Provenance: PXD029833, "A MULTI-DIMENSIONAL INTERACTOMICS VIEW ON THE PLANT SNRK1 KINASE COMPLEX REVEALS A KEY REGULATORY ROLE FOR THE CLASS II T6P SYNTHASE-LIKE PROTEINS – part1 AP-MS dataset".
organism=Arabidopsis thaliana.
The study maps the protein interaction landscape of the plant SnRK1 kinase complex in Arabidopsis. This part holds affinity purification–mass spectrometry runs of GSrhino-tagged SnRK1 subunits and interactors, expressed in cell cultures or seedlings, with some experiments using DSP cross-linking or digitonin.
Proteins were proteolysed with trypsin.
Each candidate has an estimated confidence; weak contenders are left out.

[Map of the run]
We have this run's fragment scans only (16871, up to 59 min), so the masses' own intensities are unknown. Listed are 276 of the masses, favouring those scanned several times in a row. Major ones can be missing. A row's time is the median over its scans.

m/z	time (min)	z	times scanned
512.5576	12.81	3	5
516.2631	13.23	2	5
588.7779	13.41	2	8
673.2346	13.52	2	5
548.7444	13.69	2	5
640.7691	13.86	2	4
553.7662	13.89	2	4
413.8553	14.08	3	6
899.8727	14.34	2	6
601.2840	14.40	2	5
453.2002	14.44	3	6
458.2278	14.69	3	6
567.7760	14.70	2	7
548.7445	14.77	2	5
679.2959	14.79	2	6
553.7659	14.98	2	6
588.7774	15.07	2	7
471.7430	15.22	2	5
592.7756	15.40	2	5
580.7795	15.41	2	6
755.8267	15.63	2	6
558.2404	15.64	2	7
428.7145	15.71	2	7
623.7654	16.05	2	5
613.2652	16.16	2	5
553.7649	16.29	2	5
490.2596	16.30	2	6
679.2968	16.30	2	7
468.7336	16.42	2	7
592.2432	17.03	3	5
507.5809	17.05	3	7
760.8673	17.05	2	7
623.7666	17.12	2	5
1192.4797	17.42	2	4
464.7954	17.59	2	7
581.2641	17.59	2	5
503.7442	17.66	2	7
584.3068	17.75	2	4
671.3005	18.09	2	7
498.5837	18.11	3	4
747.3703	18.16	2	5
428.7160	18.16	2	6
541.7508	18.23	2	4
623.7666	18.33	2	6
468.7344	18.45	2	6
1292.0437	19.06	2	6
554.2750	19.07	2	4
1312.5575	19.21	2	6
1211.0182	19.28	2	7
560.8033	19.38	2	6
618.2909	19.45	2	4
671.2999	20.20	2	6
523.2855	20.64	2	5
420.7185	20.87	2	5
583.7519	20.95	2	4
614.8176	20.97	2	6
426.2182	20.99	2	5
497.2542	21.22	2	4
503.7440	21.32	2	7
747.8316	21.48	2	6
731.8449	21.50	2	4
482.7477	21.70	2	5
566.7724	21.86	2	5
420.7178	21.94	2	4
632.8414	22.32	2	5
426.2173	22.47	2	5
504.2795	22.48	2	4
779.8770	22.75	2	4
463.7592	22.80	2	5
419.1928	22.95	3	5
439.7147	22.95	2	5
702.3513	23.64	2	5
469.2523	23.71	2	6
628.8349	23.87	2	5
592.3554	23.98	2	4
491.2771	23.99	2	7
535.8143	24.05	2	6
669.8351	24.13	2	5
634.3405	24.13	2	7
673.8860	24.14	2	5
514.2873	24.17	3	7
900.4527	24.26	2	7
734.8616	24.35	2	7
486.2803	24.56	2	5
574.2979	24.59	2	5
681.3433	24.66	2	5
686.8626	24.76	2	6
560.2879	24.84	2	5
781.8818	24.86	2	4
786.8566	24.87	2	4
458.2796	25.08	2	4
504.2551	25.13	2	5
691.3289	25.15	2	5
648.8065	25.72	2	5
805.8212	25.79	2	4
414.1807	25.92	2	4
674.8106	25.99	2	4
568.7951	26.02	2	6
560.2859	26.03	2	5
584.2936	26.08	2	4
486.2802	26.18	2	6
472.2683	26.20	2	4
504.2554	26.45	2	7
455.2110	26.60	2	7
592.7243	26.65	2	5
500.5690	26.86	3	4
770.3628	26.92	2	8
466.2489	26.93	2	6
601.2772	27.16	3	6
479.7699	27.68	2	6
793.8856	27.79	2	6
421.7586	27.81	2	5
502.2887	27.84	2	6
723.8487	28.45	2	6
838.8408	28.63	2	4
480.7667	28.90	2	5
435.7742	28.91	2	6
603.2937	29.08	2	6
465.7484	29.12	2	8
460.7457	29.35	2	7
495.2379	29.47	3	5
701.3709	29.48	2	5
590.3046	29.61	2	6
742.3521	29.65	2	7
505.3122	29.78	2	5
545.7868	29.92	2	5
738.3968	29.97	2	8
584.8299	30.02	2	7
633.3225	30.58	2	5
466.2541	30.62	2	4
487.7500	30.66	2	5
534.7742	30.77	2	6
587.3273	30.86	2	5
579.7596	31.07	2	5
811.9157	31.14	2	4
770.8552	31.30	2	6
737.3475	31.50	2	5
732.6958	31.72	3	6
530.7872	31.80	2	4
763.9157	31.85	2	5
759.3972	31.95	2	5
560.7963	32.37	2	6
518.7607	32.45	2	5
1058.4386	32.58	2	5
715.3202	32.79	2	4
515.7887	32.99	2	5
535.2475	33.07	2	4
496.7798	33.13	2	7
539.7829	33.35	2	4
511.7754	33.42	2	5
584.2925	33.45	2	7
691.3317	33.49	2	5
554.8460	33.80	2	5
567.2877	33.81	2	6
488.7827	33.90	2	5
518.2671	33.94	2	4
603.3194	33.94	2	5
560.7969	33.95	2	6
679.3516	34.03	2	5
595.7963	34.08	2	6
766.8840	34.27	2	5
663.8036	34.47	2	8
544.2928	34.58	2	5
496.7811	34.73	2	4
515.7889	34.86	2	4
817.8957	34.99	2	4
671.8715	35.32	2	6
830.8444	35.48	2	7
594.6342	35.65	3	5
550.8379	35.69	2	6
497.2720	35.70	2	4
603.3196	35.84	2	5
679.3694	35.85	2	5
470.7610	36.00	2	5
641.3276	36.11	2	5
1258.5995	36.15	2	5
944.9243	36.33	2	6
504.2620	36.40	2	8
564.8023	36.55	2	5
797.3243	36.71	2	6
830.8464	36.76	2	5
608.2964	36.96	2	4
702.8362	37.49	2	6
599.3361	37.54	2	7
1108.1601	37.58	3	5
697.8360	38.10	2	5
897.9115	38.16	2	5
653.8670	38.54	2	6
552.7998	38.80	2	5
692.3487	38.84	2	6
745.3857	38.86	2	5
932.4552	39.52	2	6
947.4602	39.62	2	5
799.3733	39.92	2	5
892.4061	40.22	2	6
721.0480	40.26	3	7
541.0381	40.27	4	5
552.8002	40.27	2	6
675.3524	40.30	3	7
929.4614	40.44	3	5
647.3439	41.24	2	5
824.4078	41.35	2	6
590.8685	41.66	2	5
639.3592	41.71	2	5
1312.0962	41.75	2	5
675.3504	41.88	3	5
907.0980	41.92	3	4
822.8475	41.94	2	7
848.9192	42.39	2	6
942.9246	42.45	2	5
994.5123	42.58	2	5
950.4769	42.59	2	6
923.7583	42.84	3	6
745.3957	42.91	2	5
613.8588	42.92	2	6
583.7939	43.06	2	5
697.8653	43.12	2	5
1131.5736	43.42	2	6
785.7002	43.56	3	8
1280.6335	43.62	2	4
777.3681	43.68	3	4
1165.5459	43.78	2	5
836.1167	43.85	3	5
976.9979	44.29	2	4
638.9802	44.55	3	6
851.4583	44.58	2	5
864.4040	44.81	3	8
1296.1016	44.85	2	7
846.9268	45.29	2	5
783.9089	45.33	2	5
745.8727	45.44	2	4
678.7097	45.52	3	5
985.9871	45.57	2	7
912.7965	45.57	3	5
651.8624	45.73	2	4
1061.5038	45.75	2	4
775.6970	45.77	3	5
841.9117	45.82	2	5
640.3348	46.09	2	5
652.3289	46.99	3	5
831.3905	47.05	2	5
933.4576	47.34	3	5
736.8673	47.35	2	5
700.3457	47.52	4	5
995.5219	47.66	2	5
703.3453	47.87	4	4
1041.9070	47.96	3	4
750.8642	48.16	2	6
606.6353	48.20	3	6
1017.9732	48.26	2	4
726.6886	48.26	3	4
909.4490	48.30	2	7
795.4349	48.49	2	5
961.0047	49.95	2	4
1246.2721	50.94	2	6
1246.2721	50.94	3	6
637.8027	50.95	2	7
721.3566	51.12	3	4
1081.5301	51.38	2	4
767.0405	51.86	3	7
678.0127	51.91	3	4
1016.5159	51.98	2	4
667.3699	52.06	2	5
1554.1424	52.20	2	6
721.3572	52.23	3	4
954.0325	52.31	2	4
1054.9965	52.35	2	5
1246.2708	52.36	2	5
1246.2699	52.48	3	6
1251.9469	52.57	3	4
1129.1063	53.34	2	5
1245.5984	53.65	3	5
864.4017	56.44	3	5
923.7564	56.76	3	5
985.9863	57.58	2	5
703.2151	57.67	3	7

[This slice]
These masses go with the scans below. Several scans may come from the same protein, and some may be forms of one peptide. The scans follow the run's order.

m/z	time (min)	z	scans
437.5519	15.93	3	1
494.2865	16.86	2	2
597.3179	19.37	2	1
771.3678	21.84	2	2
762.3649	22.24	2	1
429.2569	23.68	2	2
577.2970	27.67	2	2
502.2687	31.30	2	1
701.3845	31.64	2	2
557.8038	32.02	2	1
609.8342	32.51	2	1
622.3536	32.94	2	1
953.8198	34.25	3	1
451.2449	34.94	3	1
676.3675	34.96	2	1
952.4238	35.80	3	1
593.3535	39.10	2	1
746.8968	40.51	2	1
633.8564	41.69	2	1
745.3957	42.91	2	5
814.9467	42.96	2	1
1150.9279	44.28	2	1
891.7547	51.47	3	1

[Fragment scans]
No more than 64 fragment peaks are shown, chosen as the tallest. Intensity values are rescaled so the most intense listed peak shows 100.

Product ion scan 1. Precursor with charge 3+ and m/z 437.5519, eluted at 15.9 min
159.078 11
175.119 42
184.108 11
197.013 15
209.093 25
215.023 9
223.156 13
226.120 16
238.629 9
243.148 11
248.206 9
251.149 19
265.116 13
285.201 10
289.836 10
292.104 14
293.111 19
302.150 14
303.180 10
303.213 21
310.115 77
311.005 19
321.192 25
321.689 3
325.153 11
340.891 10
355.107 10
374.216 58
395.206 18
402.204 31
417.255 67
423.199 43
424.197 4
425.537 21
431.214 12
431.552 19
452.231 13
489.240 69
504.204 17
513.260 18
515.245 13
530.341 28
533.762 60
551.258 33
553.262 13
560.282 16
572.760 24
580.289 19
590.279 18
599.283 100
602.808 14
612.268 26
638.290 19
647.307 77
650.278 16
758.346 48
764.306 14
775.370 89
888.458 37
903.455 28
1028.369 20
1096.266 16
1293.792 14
Best hit: IGDHLQSADAQR
Match probability: 99%
Source protein: Exocyst complex component SEC10a (SEC10a, X5JA13) (or a close relative)
Assigned peaks: 175.119 = y1 +R | 303.180 = y2 +Q | 374.216 = y3 +A | 489.240 = y4 +D | 560.282 = y5 +A | 647.307 = y6 +S | 775.370 = y7 +Q | 888.458 = y8 +L | 513.260 = y9^2 +H | 599.283 = y11^2 +GD | 423.199 = b4 | 758.346 = y7-NH3 | 590.279 = y11-H2O^2 | 395.206 = a4 | 431.552 = p-H2O^3 | 159.078 = internal-SA | 223.156 = internal-HL-CO | 251.149 = internal-HL | 310.115 = internal-GDH
Likely interfering peptide: NKYEDEINKR/3 at m/z 436.89, with 243.148 = b2 | 303.213 = y2 | 417.255 = y3 | 530.341 = y4 | 650.278 = b5 | 903.455 = y7

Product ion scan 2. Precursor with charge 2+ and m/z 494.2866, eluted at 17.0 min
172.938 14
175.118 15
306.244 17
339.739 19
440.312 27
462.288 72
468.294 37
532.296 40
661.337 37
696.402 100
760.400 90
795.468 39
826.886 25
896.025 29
Best hit: KVVEPIM[Oxidation]R
Match probability: 99%
Source protein: Probable alpha,alpha-trehalose-phosphate synthase [UDP-forming] 10 (TPS10, O80738)
Assigned peaks: 175.118 = y1 +R | 532.296 = y4 +PIM[Oxidation] | 661.337 = y5 +E | 760.400 = y6 +V | 468.294 = y4-CH4SO | 696.402 = y6-CH4SO | 795.468 = y7-CH4SO | 462.288 = p-CH4SO^2

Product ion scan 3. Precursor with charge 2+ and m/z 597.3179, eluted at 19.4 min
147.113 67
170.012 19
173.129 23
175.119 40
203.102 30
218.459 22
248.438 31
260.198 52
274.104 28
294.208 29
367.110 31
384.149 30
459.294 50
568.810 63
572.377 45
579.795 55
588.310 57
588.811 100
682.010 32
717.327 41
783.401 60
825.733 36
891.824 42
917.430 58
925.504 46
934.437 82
Best hit: GPNDHTIAQIK
Match probability: 99%
Source protein: T-complex protein 1 subunit zeta 1 (CCT6A, Q9M888) (or a close relative)
Assigned peaks: 147.113 = y1 +K | 260.198 = y2 +I | 459.294 = y4 +AQ | 572.377 = y5 +I | 925.504 = y8 +DHT | 568.810 = y10^2 +PN | 384.149 = b4 | 934.437 = b9 | 717.327 = b7-H2O | 588.310 = p-H2O^2 | 588.811 = p-NH3^2

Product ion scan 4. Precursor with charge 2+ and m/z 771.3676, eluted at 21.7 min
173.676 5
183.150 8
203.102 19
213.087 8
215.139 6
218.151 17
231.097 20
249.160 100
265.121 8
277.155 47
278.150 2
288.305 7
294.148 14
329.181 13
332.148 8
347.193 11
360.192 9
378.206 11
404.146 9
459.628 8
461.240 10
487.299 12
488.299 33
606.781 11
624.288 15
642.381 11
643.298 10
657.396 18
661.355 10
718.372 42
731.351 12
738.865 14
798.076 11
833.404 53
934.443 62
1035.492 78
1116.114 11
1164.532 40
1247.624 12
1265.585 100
Best hit: LYTETTDGSNIEAK
Match probability: 99%
Source protein: Probable alpha,alpha-trehalose-phosphate synthase [UDP-forming] 10 (TPS10, O80738)
Assigned peaks: 218.151 = y2 +AK | 347.193 = y3 +E | 661.355 = y6 +SNI | 718.372 = y7 +G | 833.404 = y8 +D | 934.443 = y9 +T | 1035.492 = y10 +T | 1164.532 = y11 +E | 1265.585 = y12 +T | 277.155 = b2 +LY | 378.206 = b3 +T | 329.181 = y3-H2O | 624.288 = y12-H2O^2 | 360.192 = b3-H2O | 249.160 = a2 | 203.102 = internal-TT | 213.087 = internal-TE-H2O | 231.097 = internal-TE | 332.148 = internal-TET

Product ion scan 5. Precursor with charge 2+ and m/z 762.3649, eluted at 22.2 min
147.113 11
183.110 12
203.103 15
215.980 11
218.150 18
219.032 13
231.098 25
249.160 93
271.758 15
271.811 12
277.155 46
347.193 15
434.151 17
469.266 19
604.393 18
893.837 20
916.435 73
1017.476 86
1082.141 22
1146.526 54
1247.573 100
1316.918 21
Against scan 4, the neutral mass is about 18.01 Da lighter. Shared peaks include that scan's b2, y2 and y3. Moved by the same mass: that scan's y9 to 916.435, y10 to 1017.476, y11 to 1146.526, y12 to 1247.573.
Best hit: LYTETTD[Dehydrated]GSNIEAK
Match probability: 55%
Not ruled out: LYTETTDGS[Dehydrated]NIEAK, 25%; LYTETT[Dehydrated]DGSNIEAK, 5%; another sequence or form, 15%
Source protein: Probable alpha,alpha-trehalose-phosphate synthase [UDP-forming] 10 (TPS10, O80738)
Assigned peaks, assuming the first: 147.113 = y1 +K | 218.150 = y2 +A | 347.193 = y3 +E | 916.435 = y9 | 1017.476 = y10 +T | 1146.526 = y11 +E | 1247.573 = y12 +T | 277.155 = b2 +LY | 249.160 = a2 | 203.103 = internal-TT | 231.098 = internal-TE

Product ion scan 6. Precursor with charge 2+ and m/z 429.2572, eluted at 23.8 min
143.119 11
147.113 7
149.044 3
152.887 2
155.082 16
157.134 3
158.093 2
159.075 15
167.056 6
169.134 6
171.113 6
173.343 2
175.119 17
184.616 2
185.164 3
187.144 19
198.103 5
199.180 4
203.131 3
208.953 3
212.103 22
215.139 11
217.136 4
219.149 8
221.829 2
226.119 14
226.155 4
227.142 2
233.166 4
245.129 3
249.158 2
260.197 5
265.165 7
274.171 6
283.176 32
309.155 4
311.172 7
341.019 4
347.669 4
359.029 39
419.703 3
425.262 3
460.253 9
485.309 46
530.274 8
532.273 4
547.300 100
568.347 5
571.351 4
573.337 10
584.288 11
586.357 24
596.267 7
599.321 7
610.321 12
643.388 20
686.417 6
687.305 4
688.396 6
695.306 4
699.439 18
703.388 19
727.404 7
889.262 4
Best hit: LTGTGPAIK
Match probability: 98%
Source protein: Late embryogenesis abundant (LEA) hydroxyproline-rich glycoprotein family (At5g22200, Q9C568)
Assigned peaks: 147.113 = y1 +K | 260.197 = y2 +I | 485.309 = y5 +GPA | 586.357 = y6 +T | 215.139 = b2 +LT | 568.347 = y6-H2O | 727.404 = y8-NH3 | 187.144 = a2 | 226.119 = internal-GPA

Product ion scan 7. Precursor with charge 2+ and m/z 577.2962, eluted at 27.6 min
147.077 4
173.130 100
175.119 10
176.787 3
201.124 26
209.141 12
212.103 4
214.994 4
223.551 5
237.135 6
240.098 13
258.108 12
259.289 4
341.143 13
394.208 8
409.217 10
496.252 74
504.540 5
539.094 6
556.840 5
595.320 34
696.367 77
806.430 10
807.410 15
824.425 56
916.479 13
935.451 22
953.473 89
Best hit: SIEQTVSAYR
Match probability: 99%
Source protein: Probable alpha,alpha-trehalose-phosphate synthase [UDP-forming] 10 (TPS10, O80738)
Assigned peaks: 175.119 = y1 +R | 409.217 = y3 +AY | 496.252 = y4 +S | 595.320 = y5 +V | 696.367 = y6 +T | 824.425 = y7 +Q | 953.473 = y8 +E | 201.124 = b2 +SI | 935.451 = y8-H2O | 173.130 = a2 | 240.098 = internal-EQ-H2O | 258.108 = internal-EQ

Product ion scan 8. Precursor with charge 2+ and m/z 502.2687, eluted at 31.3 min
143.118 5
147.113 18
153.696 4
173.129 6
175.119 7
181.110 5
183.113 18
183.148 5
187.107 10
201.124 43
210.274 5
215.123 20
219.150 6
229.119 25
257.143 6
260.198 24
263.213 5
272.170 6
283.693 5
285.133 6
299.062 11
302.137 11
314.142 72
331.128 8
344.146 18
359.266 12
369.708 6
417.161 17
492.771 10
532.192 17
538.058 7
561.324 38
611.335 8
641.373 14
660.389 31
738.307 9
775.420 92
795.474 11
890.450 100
Best hit: LDDVSDVLK
Match probability: 99%
Source protein: Probable alpha,alpha-trehalose-phosphate synthase [UDP-forming] 9 (TPS9, Q9LRA7)
Assigned peaks: 147.113 = y1 +K | 260.198 = y2 +L | 359.266 = y3 +V | 561.324 = y5 +SD | 660.389 = y6 +V | 775.420 = y7 +D | 890.450 = y8 +D | 229.119 = b2 +LD | 344.146 = b3 +D | 201.124 = a2 | 187.107 = internal-VS | 302.137 = internal-DVS | 417.161 = internal-DDVS

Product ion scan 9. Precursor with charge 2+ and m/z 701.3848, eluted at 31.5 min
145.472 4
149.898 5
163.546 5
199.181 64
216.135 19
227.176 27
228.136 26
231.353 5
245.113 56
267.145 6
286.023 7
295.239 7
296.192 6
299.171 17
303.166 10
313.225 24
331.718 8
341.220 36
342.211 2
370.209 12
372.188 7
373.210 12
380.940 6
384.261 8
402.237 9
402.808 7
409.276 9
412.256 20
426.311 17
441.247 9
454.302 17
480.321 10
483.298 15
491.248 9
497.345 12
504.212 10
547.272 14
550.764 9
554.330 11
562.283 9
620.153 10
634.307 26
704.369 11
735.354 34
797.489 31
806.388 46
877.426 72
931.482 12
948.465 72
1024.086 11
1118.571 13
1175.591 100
Best hit: LLGGLAAATSSSKPE
Match probability: 99%
Source protein: Probable alpha,alpha-trehalose-phosphate synthase [UDP-forming] 9 (TPS9, Q9LRA7)
Assigned peaks: 245.113 = y2 +PE | 373.210 = y3 +K | 547.272 = y5 +SS | 634.307 = y6 +S | 735.354 = y7 +T | 806.388 = y8 +A | 877.426 = y9 +A | 948.465 = y10 +A | 1118.571 = y12 +GL | 1175.591 = y13 +G | 227.176 = b2 +LL | 341.220 = b4 +GG | 454.302 = b5 +L | 199.181 = a2 | 313.225 = a4 | 426.311 = a5 | 216.135 = internal-SK | 228.136 = internal-LGG | 299.171 = internal-GGLA | 303.166 = internal-SSK

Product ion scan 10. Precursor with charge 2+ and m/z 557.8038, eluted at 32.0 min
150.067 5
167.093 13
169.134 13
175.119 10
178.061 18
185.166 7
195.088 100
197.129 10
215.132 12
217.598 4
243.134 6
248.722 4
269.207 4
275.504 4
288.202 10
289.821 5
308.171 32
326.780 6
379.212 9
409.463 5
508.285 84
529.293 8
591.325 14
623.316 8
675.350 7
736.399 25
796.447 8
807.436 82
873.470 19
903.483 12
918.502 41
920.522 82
Best hit: GHIALDYLGR
Match probability: 99%
Source protein: Probable alpha,alpha-trehalose-phosphate synthase [UDP-forming] 10 (TPS10, O80738)
Assigned peaks: 175.119 = y1 +R | 508.285 = y4 +YLG | 623.316 = y5 +D | 736.399 = y6 +L | 807.436 = y7 +A | 920.522 = y8 +I | 529.293 = y9^2 +H | 195.088 = b2 +GH | 308.171 = b3 +I | 379.212 = b4 +A | 167.093 = a2

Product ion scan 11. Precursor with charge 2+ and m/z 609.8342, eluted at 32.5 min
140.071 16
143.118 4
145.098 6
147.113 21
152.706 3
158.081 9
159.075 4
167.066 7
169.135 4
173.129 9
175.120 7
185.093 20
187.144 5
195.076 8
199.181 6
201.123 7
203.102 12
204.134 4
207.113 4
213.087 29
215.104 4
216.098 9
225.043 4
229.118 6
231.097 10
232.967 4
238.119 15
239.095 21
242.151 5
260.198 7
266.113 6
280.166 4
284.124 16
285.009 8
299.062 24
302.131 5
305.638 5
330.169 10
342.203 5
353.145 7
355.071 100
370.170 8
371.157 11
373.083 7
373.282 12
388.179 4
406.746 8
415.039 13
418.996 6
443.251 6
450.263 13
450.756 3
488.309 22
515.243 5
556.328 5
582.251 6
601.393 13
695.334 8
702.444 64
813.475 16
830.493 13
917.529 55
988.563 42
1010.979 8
Best hit: ETASQTIDLIK
Match probability: 99%
Source protein: Exocyst complex component SEC10a (SEC10a, X5JA13) (or a close relative)
Assigned peaks: 147.113 = y1 +K | 260.198 = y2 +I | 373.282 = y3 +L | 488.309 = y4 +D | 601.393 = y5 +I | 702.444 = y6 +T | 830.493 = y7 +Q | 917.529 = y8 +S | 988.563 = y9 +A | 231.097 = b2 +ET | 302.131 = b3 +A | 813.475 = y7-NH3 | 406.746 = y7-H2O^2 | 450.263 = y8-H2O^2 | 450.756 = y8-NH3^2 | 213.087 = b2-H2O | 284.124 = b3-H2O | 371.157 = b4-H2O | 203.102 = a2 | 159.075 = internal-AS | 201.123 = internal-ID-CO | 216.098 = internal-SQ | 229.118 = internal-ID | 330.169 = internal-TID | 342.203 = internal-IDL | 443.251 = internal-TIDL

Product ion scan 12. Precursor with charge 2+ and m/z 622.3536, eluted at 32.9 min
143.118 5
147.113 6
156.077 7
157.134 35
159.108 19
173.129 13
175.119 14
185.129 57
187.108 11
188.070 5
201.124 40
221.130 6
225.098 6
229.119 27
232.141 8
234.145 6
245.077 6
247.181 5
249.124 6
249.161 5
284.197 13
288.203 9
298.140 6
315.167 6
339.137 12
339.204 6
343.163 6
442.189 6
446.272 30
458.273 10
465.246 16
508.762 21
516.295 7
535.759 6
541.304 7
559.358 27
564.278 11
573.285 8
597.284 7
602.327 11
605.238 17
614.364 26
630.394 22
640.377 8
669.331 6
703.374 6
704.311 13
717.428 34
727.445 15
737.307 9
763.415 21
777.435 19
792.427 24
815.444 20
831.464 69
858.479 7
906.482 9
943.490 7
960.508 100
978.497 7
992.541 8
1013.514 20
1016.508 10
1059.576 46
Best hit: ALVENSAITLGR
Match probability: 99%
Source protein: Transportin-1 (TRN1, Q8H0U4)
Assigned peaks: 175.119 = y1 +R | 232.141 = y2 +G | 446.272 = y4 +TL | 559.358 = y5 +I | 630.394 = y6 +A | 717.428 = y7 +S | 831.464 = y8 +N | 960.508 = y9 +E | 1059.576 = y10 +V | 185.129 = b2 +AL | 284.197 = b3 +V | 943.490 = y9-NH3 | 597.284 = b6-NH3 | 157.134 = a2 | 201.124 = internal-VE-CO | 229.119 = internal-VE | 343.163 = internal-VEN

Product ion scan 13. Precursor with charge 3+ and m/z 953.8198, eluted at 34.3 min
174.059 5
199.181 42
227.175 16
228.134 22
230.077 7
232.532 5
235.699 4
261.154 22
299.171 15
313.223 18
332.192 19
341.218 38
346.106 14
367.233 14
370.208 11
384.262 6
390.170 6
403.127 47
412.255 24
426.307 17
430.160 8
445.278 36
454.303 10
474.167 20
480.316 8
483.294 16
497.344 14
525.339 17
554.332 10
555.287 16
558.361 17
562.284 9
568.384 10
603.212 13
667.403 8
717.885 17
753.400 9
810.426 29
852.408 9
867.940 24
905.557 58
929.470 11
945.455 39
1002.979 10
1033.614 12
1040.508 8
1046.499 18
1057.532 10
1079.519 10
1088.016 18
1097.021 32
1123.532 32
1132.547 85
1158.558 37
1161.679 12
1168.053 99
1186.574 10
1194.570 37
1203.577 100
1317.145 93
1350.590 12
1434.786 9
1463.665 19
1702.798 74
Relative to scan 9, the neutral mass is about 1457.68 Da heavier. Shared peaks include that scan's b2, b4 and b5. Moved by the same mass: scan 9's y2 to 1702.798 (y15 here).
Best hit: LLGGLAAATSSSKPEYQQQSSSLHTQVA
Match probability: 90%
Source protein: Probable alpha,alpha-trehalose-phosphate synthase [UDP-forming] 9 (TPS9, Q9LRA7)
Assigned peaks: 555.287 = y5 | 929.470 = y9 | 1057.532 = y10 +Q | 1702.798 = y15 | 1002.979 = y18^2 +SSK | 1046.499 = y19^2 +S | 1097.021 = y20^2 +T | 1132.547 = y21^2 +A | 1168.053 = y22^2 +A | 1203.577 = y23^2 +A | 1317.145 = y26^2 +GGL | 227.175 = b2 +LL | 341.218 = b4 +GG | 454.303 = b5 +L | 525.339 = b6 +A | 299.171 = y3-H2O | 1040.508 = y10-NH3 | 1123.532 = y21-H2O^2 | 1194.570 = y23-H2O^2 | 199.181 = a2 | 313.223 = a4 | 426.307 = a5 | 497.344 = a6 | 228.134 = internal-QV

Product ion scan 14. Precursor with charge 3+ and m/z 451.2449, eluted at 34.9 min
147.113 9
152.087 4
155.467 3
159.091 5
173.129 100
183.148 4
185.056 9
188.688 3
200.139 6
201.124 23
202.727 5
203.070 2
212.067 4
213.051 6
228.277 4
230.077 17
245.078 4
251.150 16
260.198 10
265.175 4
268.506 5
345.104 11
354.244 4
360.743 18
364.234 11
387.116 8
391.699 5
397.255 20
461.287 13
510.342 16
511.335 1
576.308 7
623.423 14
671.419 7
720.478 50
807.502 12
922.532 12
Best hit: SLDNDSPLLHLK
Match probability: 99%
Source protein: Probable alpha,alpha-trehalose-phosphate synthase [UDP-forming] 10 (TPS10, O80738)
Assigned peaks: 147.113 = y1 +K | 260.198 = y2 +L | 397.255 = y3 +H | 510.342 = y4 +L | 623.423 = y5 +L | 720.478 = y6 +P | 360.743 = y6^2 | 807.502 = y7 +S | 922.532 = y8 +D | 576.308 = y10^2 +DN | 201.124 = b2 +SL | 173.129 = a2 | 230.077 = internal-DN | 251.150 = internal-LH | 345.104 = internal-DND | 364.234 = internal-LLH | 461.287 = internal-PLLH

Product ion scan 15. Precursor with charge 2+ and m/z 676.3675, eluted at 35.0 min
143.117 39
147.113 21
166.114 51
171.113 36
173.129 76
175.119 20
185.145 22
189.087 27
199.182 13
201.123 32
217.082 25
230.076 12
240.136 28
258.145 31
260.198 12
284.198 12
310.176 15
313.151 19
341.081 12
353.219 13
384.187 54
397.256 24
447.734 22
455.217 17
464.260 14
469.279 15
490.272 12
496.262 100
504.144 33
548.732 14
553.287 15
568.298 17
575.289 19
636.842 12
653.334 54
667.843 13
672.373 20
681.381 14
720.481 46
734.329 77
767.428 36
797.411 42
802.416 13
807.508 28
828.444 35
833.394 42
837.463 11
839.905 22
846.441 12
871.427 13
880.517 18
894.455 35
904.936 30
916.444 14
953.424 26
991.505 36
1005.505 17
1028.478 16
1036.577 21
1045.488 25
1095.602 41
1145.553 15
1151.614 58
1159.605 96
Same neutral mass as scan 14, at another charge and at about the same time. Shared peaks include scan 14's b2, y1, y2, y3, y6 and y7.
Best hit: SLDNDSPLLHLK
Match probability: 99%
Source protein: Probable alpha,alpha-trehalose-phosphate synthase [UDP-forming] 10 (TPS10, O80738)
Assigned peaks: 147.113 = y1 +K | 260.198 = y2 +L | 397.256 = y3 +H | 720.481 = y6 +PLL | 807.508 = y7 +S | 1036.577 = y9 +ND | 1151.614 = y10 +D | 201.123 = b2 +SL | 173.129 = a2

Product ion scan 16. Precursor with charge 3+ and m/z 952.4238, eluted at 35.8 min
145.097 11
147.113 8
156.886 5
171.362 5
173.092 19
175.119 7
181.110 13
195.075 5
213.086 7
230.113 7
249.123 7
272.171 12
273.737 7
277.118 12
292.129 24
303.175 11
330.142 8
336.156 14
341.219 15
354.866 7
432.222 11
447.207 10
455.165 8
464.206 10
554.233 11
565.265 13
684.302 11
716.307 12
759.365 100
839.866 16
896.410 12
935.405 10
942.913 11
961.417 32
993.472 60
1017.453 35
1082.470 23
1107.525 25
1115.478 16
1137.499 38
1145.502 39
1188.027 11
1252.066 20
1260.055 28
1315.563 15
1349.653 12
Best hit: TAYQTQELENFYMENPHPTEEQR
Match probability: 99%
Source protein: Homeobox-leucine zipper protein HDG6 (HDG6, Q9FVI6)
Assigned peaks: 175.119 = y1 +R | 303.175 = y2 +Q | 432.222 = y3 +E | 759.365 = y6 +PTE | 896.410 = y7 +H | 993.472 = y8 +P | 1107.525 = y9 +N | 684.302 = y11^2 +ME | 1017.453 = y16^2 | 173.092 = b2 +TA | 336.156 = b3 +Y | 464.206 = b4 +Q | 565.265 = b5 +T | 1137.499 = y18-NH3^2 | 1188.027 = y19-NH3^2 | 1252.066 = y20-NH3^2 | 145.097 = a2 | 230.113 = internal-QT | 292.129 = internal-YQ

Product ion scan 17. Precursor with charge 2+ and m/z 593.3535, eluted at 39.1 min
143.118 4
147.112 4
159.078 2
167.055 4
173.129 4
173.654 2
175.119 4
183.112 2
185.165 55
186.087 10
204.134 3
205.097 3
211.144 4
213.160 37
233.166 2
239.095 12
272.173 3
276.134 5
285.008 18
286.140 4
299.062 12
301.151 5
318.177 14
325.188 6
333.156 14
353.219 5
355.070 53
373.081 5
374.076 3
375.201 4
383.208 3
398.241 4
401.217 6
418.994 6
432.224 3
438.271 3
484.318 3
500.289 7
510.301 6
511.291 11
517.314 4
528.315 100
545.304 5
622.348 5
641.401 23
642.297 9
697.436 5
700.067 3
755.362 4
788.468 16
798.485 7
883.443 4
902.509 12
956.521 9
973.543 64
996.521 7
Best hit: IVANFLPLNGK
Match probability: 99%
Source protein: Probable alpha,alpha-trehalose-phosphate synthase [UDP-forming] 10 (TPS10, O80738)
Assigned peaks: 147.112 = y1 +K | 204.134 = y2 +G | 318.177 = y3 +N | 528.315 = y5 +PL | 641.401 = y6 +L | 788.468 = y7 +F | 902.509 = y8 +N | 973.543 = y9 +A | 213.160 = b2 +IV | 398.241 = b4 +AN | 545.304 = b5 +F | 301.151 = y3-NH3 | 511.291 = y5-NH3 | 956.521 = y9-NH3 | 185.165 = a2 | 517.314 = a5 | 186.087 = internal-AN | 211.144 = internal-LP | 325.188 = internal-PLN | 333.156 = internal-ANF | 375.201 = internal-NFL | 432.224 = internal-VANF | 438.271 = internal-LPLN

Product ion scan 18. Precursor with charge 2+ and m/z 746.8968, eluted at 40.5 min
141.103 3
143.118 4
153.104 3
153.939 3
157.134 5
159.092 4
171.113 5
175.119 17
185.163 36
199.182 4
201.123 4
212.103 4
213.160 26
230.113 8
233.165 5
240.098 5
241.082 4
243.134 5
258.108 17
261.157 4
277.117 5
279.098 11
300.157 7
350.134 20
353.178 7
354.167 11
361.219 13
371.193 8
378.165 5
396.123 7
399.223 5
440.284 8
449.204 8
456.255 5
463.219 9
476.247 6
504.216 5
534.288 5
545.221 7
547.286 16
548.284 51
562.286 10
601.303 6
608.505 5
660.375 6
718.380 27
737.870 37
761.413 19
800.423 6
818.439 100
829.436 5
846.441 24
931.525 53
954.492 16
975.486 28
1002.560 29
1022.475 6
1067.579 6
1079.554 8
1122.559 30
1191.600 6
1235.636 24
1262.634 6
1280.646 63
Best hit: IVYDAIGTLADSVR
Match probability: 90%
Source protein: Transportin-1 (TRN1, Q8H0U4)
Assigned peaks: 175.119 = y1 +R | 361.219 = y3 +SV | 476.247 = y4 +D | 547.286 = y5 +A | 660.375 = y6 +L | 761.413 = y7 +T | 818.439 = y8 +G | 931.525 = y9 +I | 1002.560 = y10 +A | 1280.646 = y12 +YD | 213.160 = b2 +IV | 562.286 = b5 +YDA | 800.423 = y8-H2O | 1262.634 = y12-H2O | 185.163 = a2 | 143.118 = internal-IG-CO | 171.113 = internal-IG | 279.098 = internal-YD | 300.157 = internal-DAI | 350.134 = internal-YDA | 378.165 = internal-VYD | 449.204 = internal-VYDA | 463.219 = internal-YDAI
Likely interfering peptide: QELFEQGLPFER/2 at m/z 746.88, with 258.108 = b2 | 371.193 = b3 | 548.284 = y4 | 975.486 = y8 | 1122.559 = y9 | 1235.636 = y10

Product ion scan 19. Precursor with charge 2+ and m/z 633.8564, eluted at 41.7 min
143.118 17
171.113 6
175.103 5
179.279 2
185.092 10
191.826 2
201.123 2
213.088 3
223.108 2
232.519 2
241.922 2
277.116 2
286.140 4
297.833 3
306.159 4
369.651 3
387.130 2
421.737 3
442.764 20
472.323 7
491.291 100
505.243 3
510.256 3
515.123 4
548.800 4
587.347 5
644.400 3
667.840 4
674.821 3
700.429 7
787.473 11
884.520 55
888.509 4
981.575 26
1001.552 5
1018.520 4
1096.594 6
Best hit: GIDPPSLDLLAR
Match probability: 99%
Source protein: T-complex protein 1 subunit zeta 1 (CCT6A, Q9M888) (or a close relative)
Assigned peaks: 472.323 = y4 | 587.347 = y5 +D | 700.429 = y6 +L | 787.473 = y7 +S | 884.520 = y8 +P | 442.764 = y8^2 | 981.575 = y9 +P | 491.291 = y9^2 | 1096.594 = y10 +D | 548.800 = y10^2 | 171.113 = b2 +GI | 286.140 = b3 +D | 143.118 = a2 | 185.092 = internal-PS | 201.123 = internal-SL | 213.088 = internal-DP | 510.256 = internal-PPSLD

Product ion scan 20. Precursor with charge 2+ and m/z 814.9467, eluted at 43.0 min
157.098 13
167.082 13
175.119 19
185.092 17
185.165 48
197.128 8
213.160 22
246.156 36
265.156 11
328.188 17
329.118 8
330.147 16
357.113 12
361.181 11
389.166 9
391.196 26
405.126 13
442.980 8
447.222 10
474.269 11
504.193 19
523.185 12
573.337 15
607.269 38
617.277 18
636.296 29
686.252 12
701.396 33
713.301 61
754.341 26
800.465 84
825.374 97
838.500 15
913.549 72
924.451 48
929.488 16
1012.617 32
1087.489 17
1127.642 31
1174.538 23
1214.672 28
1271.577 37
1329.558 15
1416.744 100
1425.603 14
Best hit: VIDSSDVIVQVIDAR
Match probability: 99%
Source protein: Nuclear/nucleolar GTPase 2 (NUG2, Q9C923)
Assigned peaks: 175.119 = y1 +R | 246.156 = y2 +A | 361.181 = y3 +D | 474.269 = y4 +I | 573.337 = y5 +V | 701.396 = y6 +Q | 800.465 = y7 +V | 913.549 = y8 +I | 1012.617 = y9 +V | 1127.642 = y10 +D | 1214.672 = y11 +S | 1416.744 = y13 +DS | 213.160 = b2 +VI | 328.188 = b3 +D | 617.277 = b6 +SSD | 185.165 = a2 | 389.166 = internal-SSDV | 405.126 = internal-DSSD

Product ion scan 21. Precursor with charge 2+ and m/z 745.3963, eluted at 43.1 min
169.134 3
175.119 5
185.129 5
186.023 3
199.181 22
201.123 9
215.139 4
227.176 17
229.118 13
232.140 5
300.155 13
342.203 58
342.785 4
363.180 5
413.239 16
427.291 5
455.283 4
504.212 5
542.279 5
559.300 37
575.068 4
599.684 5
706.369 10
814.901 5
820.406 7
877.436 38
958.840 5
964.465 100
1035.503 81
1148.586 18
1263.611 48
Best hit: none found

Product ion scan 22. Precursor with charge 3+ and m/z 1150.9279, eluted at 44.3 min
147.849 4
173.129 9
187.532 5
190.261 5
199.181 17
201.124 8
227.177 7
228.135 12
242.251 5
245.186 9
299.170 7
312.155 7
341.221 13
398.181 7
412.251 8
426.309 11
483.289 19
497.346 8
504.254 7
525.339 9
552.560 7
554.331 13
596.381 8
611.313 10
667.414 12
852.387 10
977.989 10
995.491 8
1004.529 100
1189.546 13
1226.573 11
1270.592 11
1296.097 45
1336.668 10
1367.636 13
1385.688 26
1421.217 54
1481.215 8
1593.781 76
Best hit: LLGGLAAATSSSKPEYQQQSSSLHTQVAFESII isolated at M+2
Match probability: 90%
Source protein: Probable alpha,alpha-trehalose-phosphate synthase [UDP-forming] 9 (TPS9, Q9LRA7)
Assigned peaks: 245.186 = y2 +II | 227.177 = b2 +LL | 341.221 = b4 +GG | 525.339 = b6 +LA | 596.381 = b7 +A | 667.414 = b8 +A | 1385.688 = b27^2 | 1421.217 = b28^2 +A | 1593.781 = b31-H2O^2 | 199.181 = a2 | 497.346 = a6 | 228.135 = internal-LGG | 299.170 = internal-QVA

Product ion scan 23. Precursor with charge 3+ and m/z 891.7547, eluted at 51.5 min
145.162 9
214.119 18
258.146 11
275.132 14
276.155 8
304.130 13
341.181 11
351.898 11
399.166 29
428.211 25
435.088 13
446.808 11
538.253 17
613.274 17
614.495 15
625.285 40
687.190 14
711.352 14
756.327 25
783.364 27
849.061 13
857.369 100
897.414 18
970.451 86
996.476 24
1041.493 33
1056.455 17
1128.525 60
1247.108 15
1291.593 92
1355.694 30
Best hit: VNPWDVDAVADSLYSAITMSDFEK
Match probability: 50%
Not ruled out: VNPWDVDAVADSIYSAITMSDFEK, 50%
Source protein: Probable alpha,alpha-trehalose-phosphate synthase [UDP-forming] 10 (TPS10, O80738)
Assigned peaks, assuming the first: 276.155 = y2 +EK | 538.253 = y4 +DF | 625.285 = y5 +S | 756.327 = y6 +M | 857.369 = y7 +T | 970.451 = y8 +I | 1041.493 = y9 +A | 1128.525 = y10 +S | 1291.593 = y11 +Y | 214.119 = b2 +VN | 711.352 = b6 | 897.414 = b8 +DA | 996.476 = b9 +V | 258.146 = y2-H2O | 399.166 = internal-PWD

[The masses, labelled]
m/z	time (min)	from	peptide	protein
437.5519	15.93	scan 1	IGDHLQSADAQR	SEC10a (or a close relative)
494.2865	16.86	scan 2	KVVEPIM[Oxidation]R	TPS10
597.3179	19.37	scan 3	GPNDHTIAQIK	CCT6A (or a close relative)
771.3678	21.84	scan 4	LYTETTDGSNIEAK	TPS10
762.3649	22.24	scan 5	LYTETTD[Dehydrated]GSNIEAK (site uncertain)	TPS10
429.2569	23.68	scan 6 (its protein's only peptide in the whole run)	LTGTGPAIK	Late embryogenesis abundant (LEA) hydroxyproline-rich glycoprotein family (Q9C568) (rests on one peptide)
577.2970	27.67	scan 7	SIEQTVSAYR	TPS10
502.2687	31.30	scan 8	LDDVSDVLK	TPS9
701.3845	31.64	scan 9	LLGGLAAATSSSKPE	TPS9
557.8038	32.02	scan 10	GHIALDYLGR	TPS10
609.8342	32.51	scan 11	ETASQTIDLIK	SEC10a (or a close relative)
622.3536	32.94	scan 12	ALVENSAITLGR	TRN1
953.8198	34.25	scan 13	LLGGLAAATSSSKPEYQQQSSSLHTQVA	TPS9
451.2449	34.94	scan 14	SLDNDSPLLHLK	TPS10
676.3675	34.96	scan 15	SLDNDSPLLHLK	TPS10
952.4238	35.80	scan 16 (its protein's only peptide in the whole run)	TAYQTQELENFYMENPHPTEEQR	HDG6 (rests on one peptide)
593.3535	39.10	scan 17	IVANFLPLNGK	TPS10
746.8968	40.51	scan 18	IVYDAIGTLADSVR	TRN1
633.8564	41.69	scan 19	GIDPPSLDLLAR	CCT6A (or a close relative)
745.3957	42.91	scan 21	not assigned	-
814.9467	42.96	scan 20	VIDSSDVIVQVIDAR	NUG2
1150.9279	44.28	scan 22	LLGGLAAATSSSKPEYQQQSSSLHTQVAFESII isolated at M+2	TPS9
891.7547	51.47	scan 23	VNPWDVDAVADSLYSAITMSDFEK (I or L uncertain)	TPS10

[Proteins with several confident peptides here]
- Scans 1 and 11: 2 peptides of Exocyst complex component SEC10a (SEC10a, X5JA13). These scans cover residues 163-185 of its 825 residues. Each could also come from a close relative.
- Scans 2, 4, 5, 7, 10, 14, 15, 17 and 23: 7 peptides of Probable alpha,alpha-trehalose-phosphate synthase [UDP-forming] 10 (TPS10, O80738). These scans cover residues 63-73, 84-95, 286-295, 494-517, 578-587 and 683-704 of its 861 residues.
- Scans 3 and 19: 2 peptides of T-complex protein 1 subunit zeta 1 (CCT6A, Q9M888). These scans cover residues 299-310 and 381-391 of its 535 residues. Each could also come from a close relative.
- Scans 8, 9, 13 and 22: 4 peptides of Probable alpha,alpha-trehalose-phosphate synthase [UDP-forming] 9 (TPS9, Q9LRA7). These scans cover residues 826-867 of its 867 residues.
- Scans 12 and 18: 2 peptides of Transportin-1 (TRN1, Q8H0U4). These scans cover residues 540-553 and 768-779 of its 891 residues.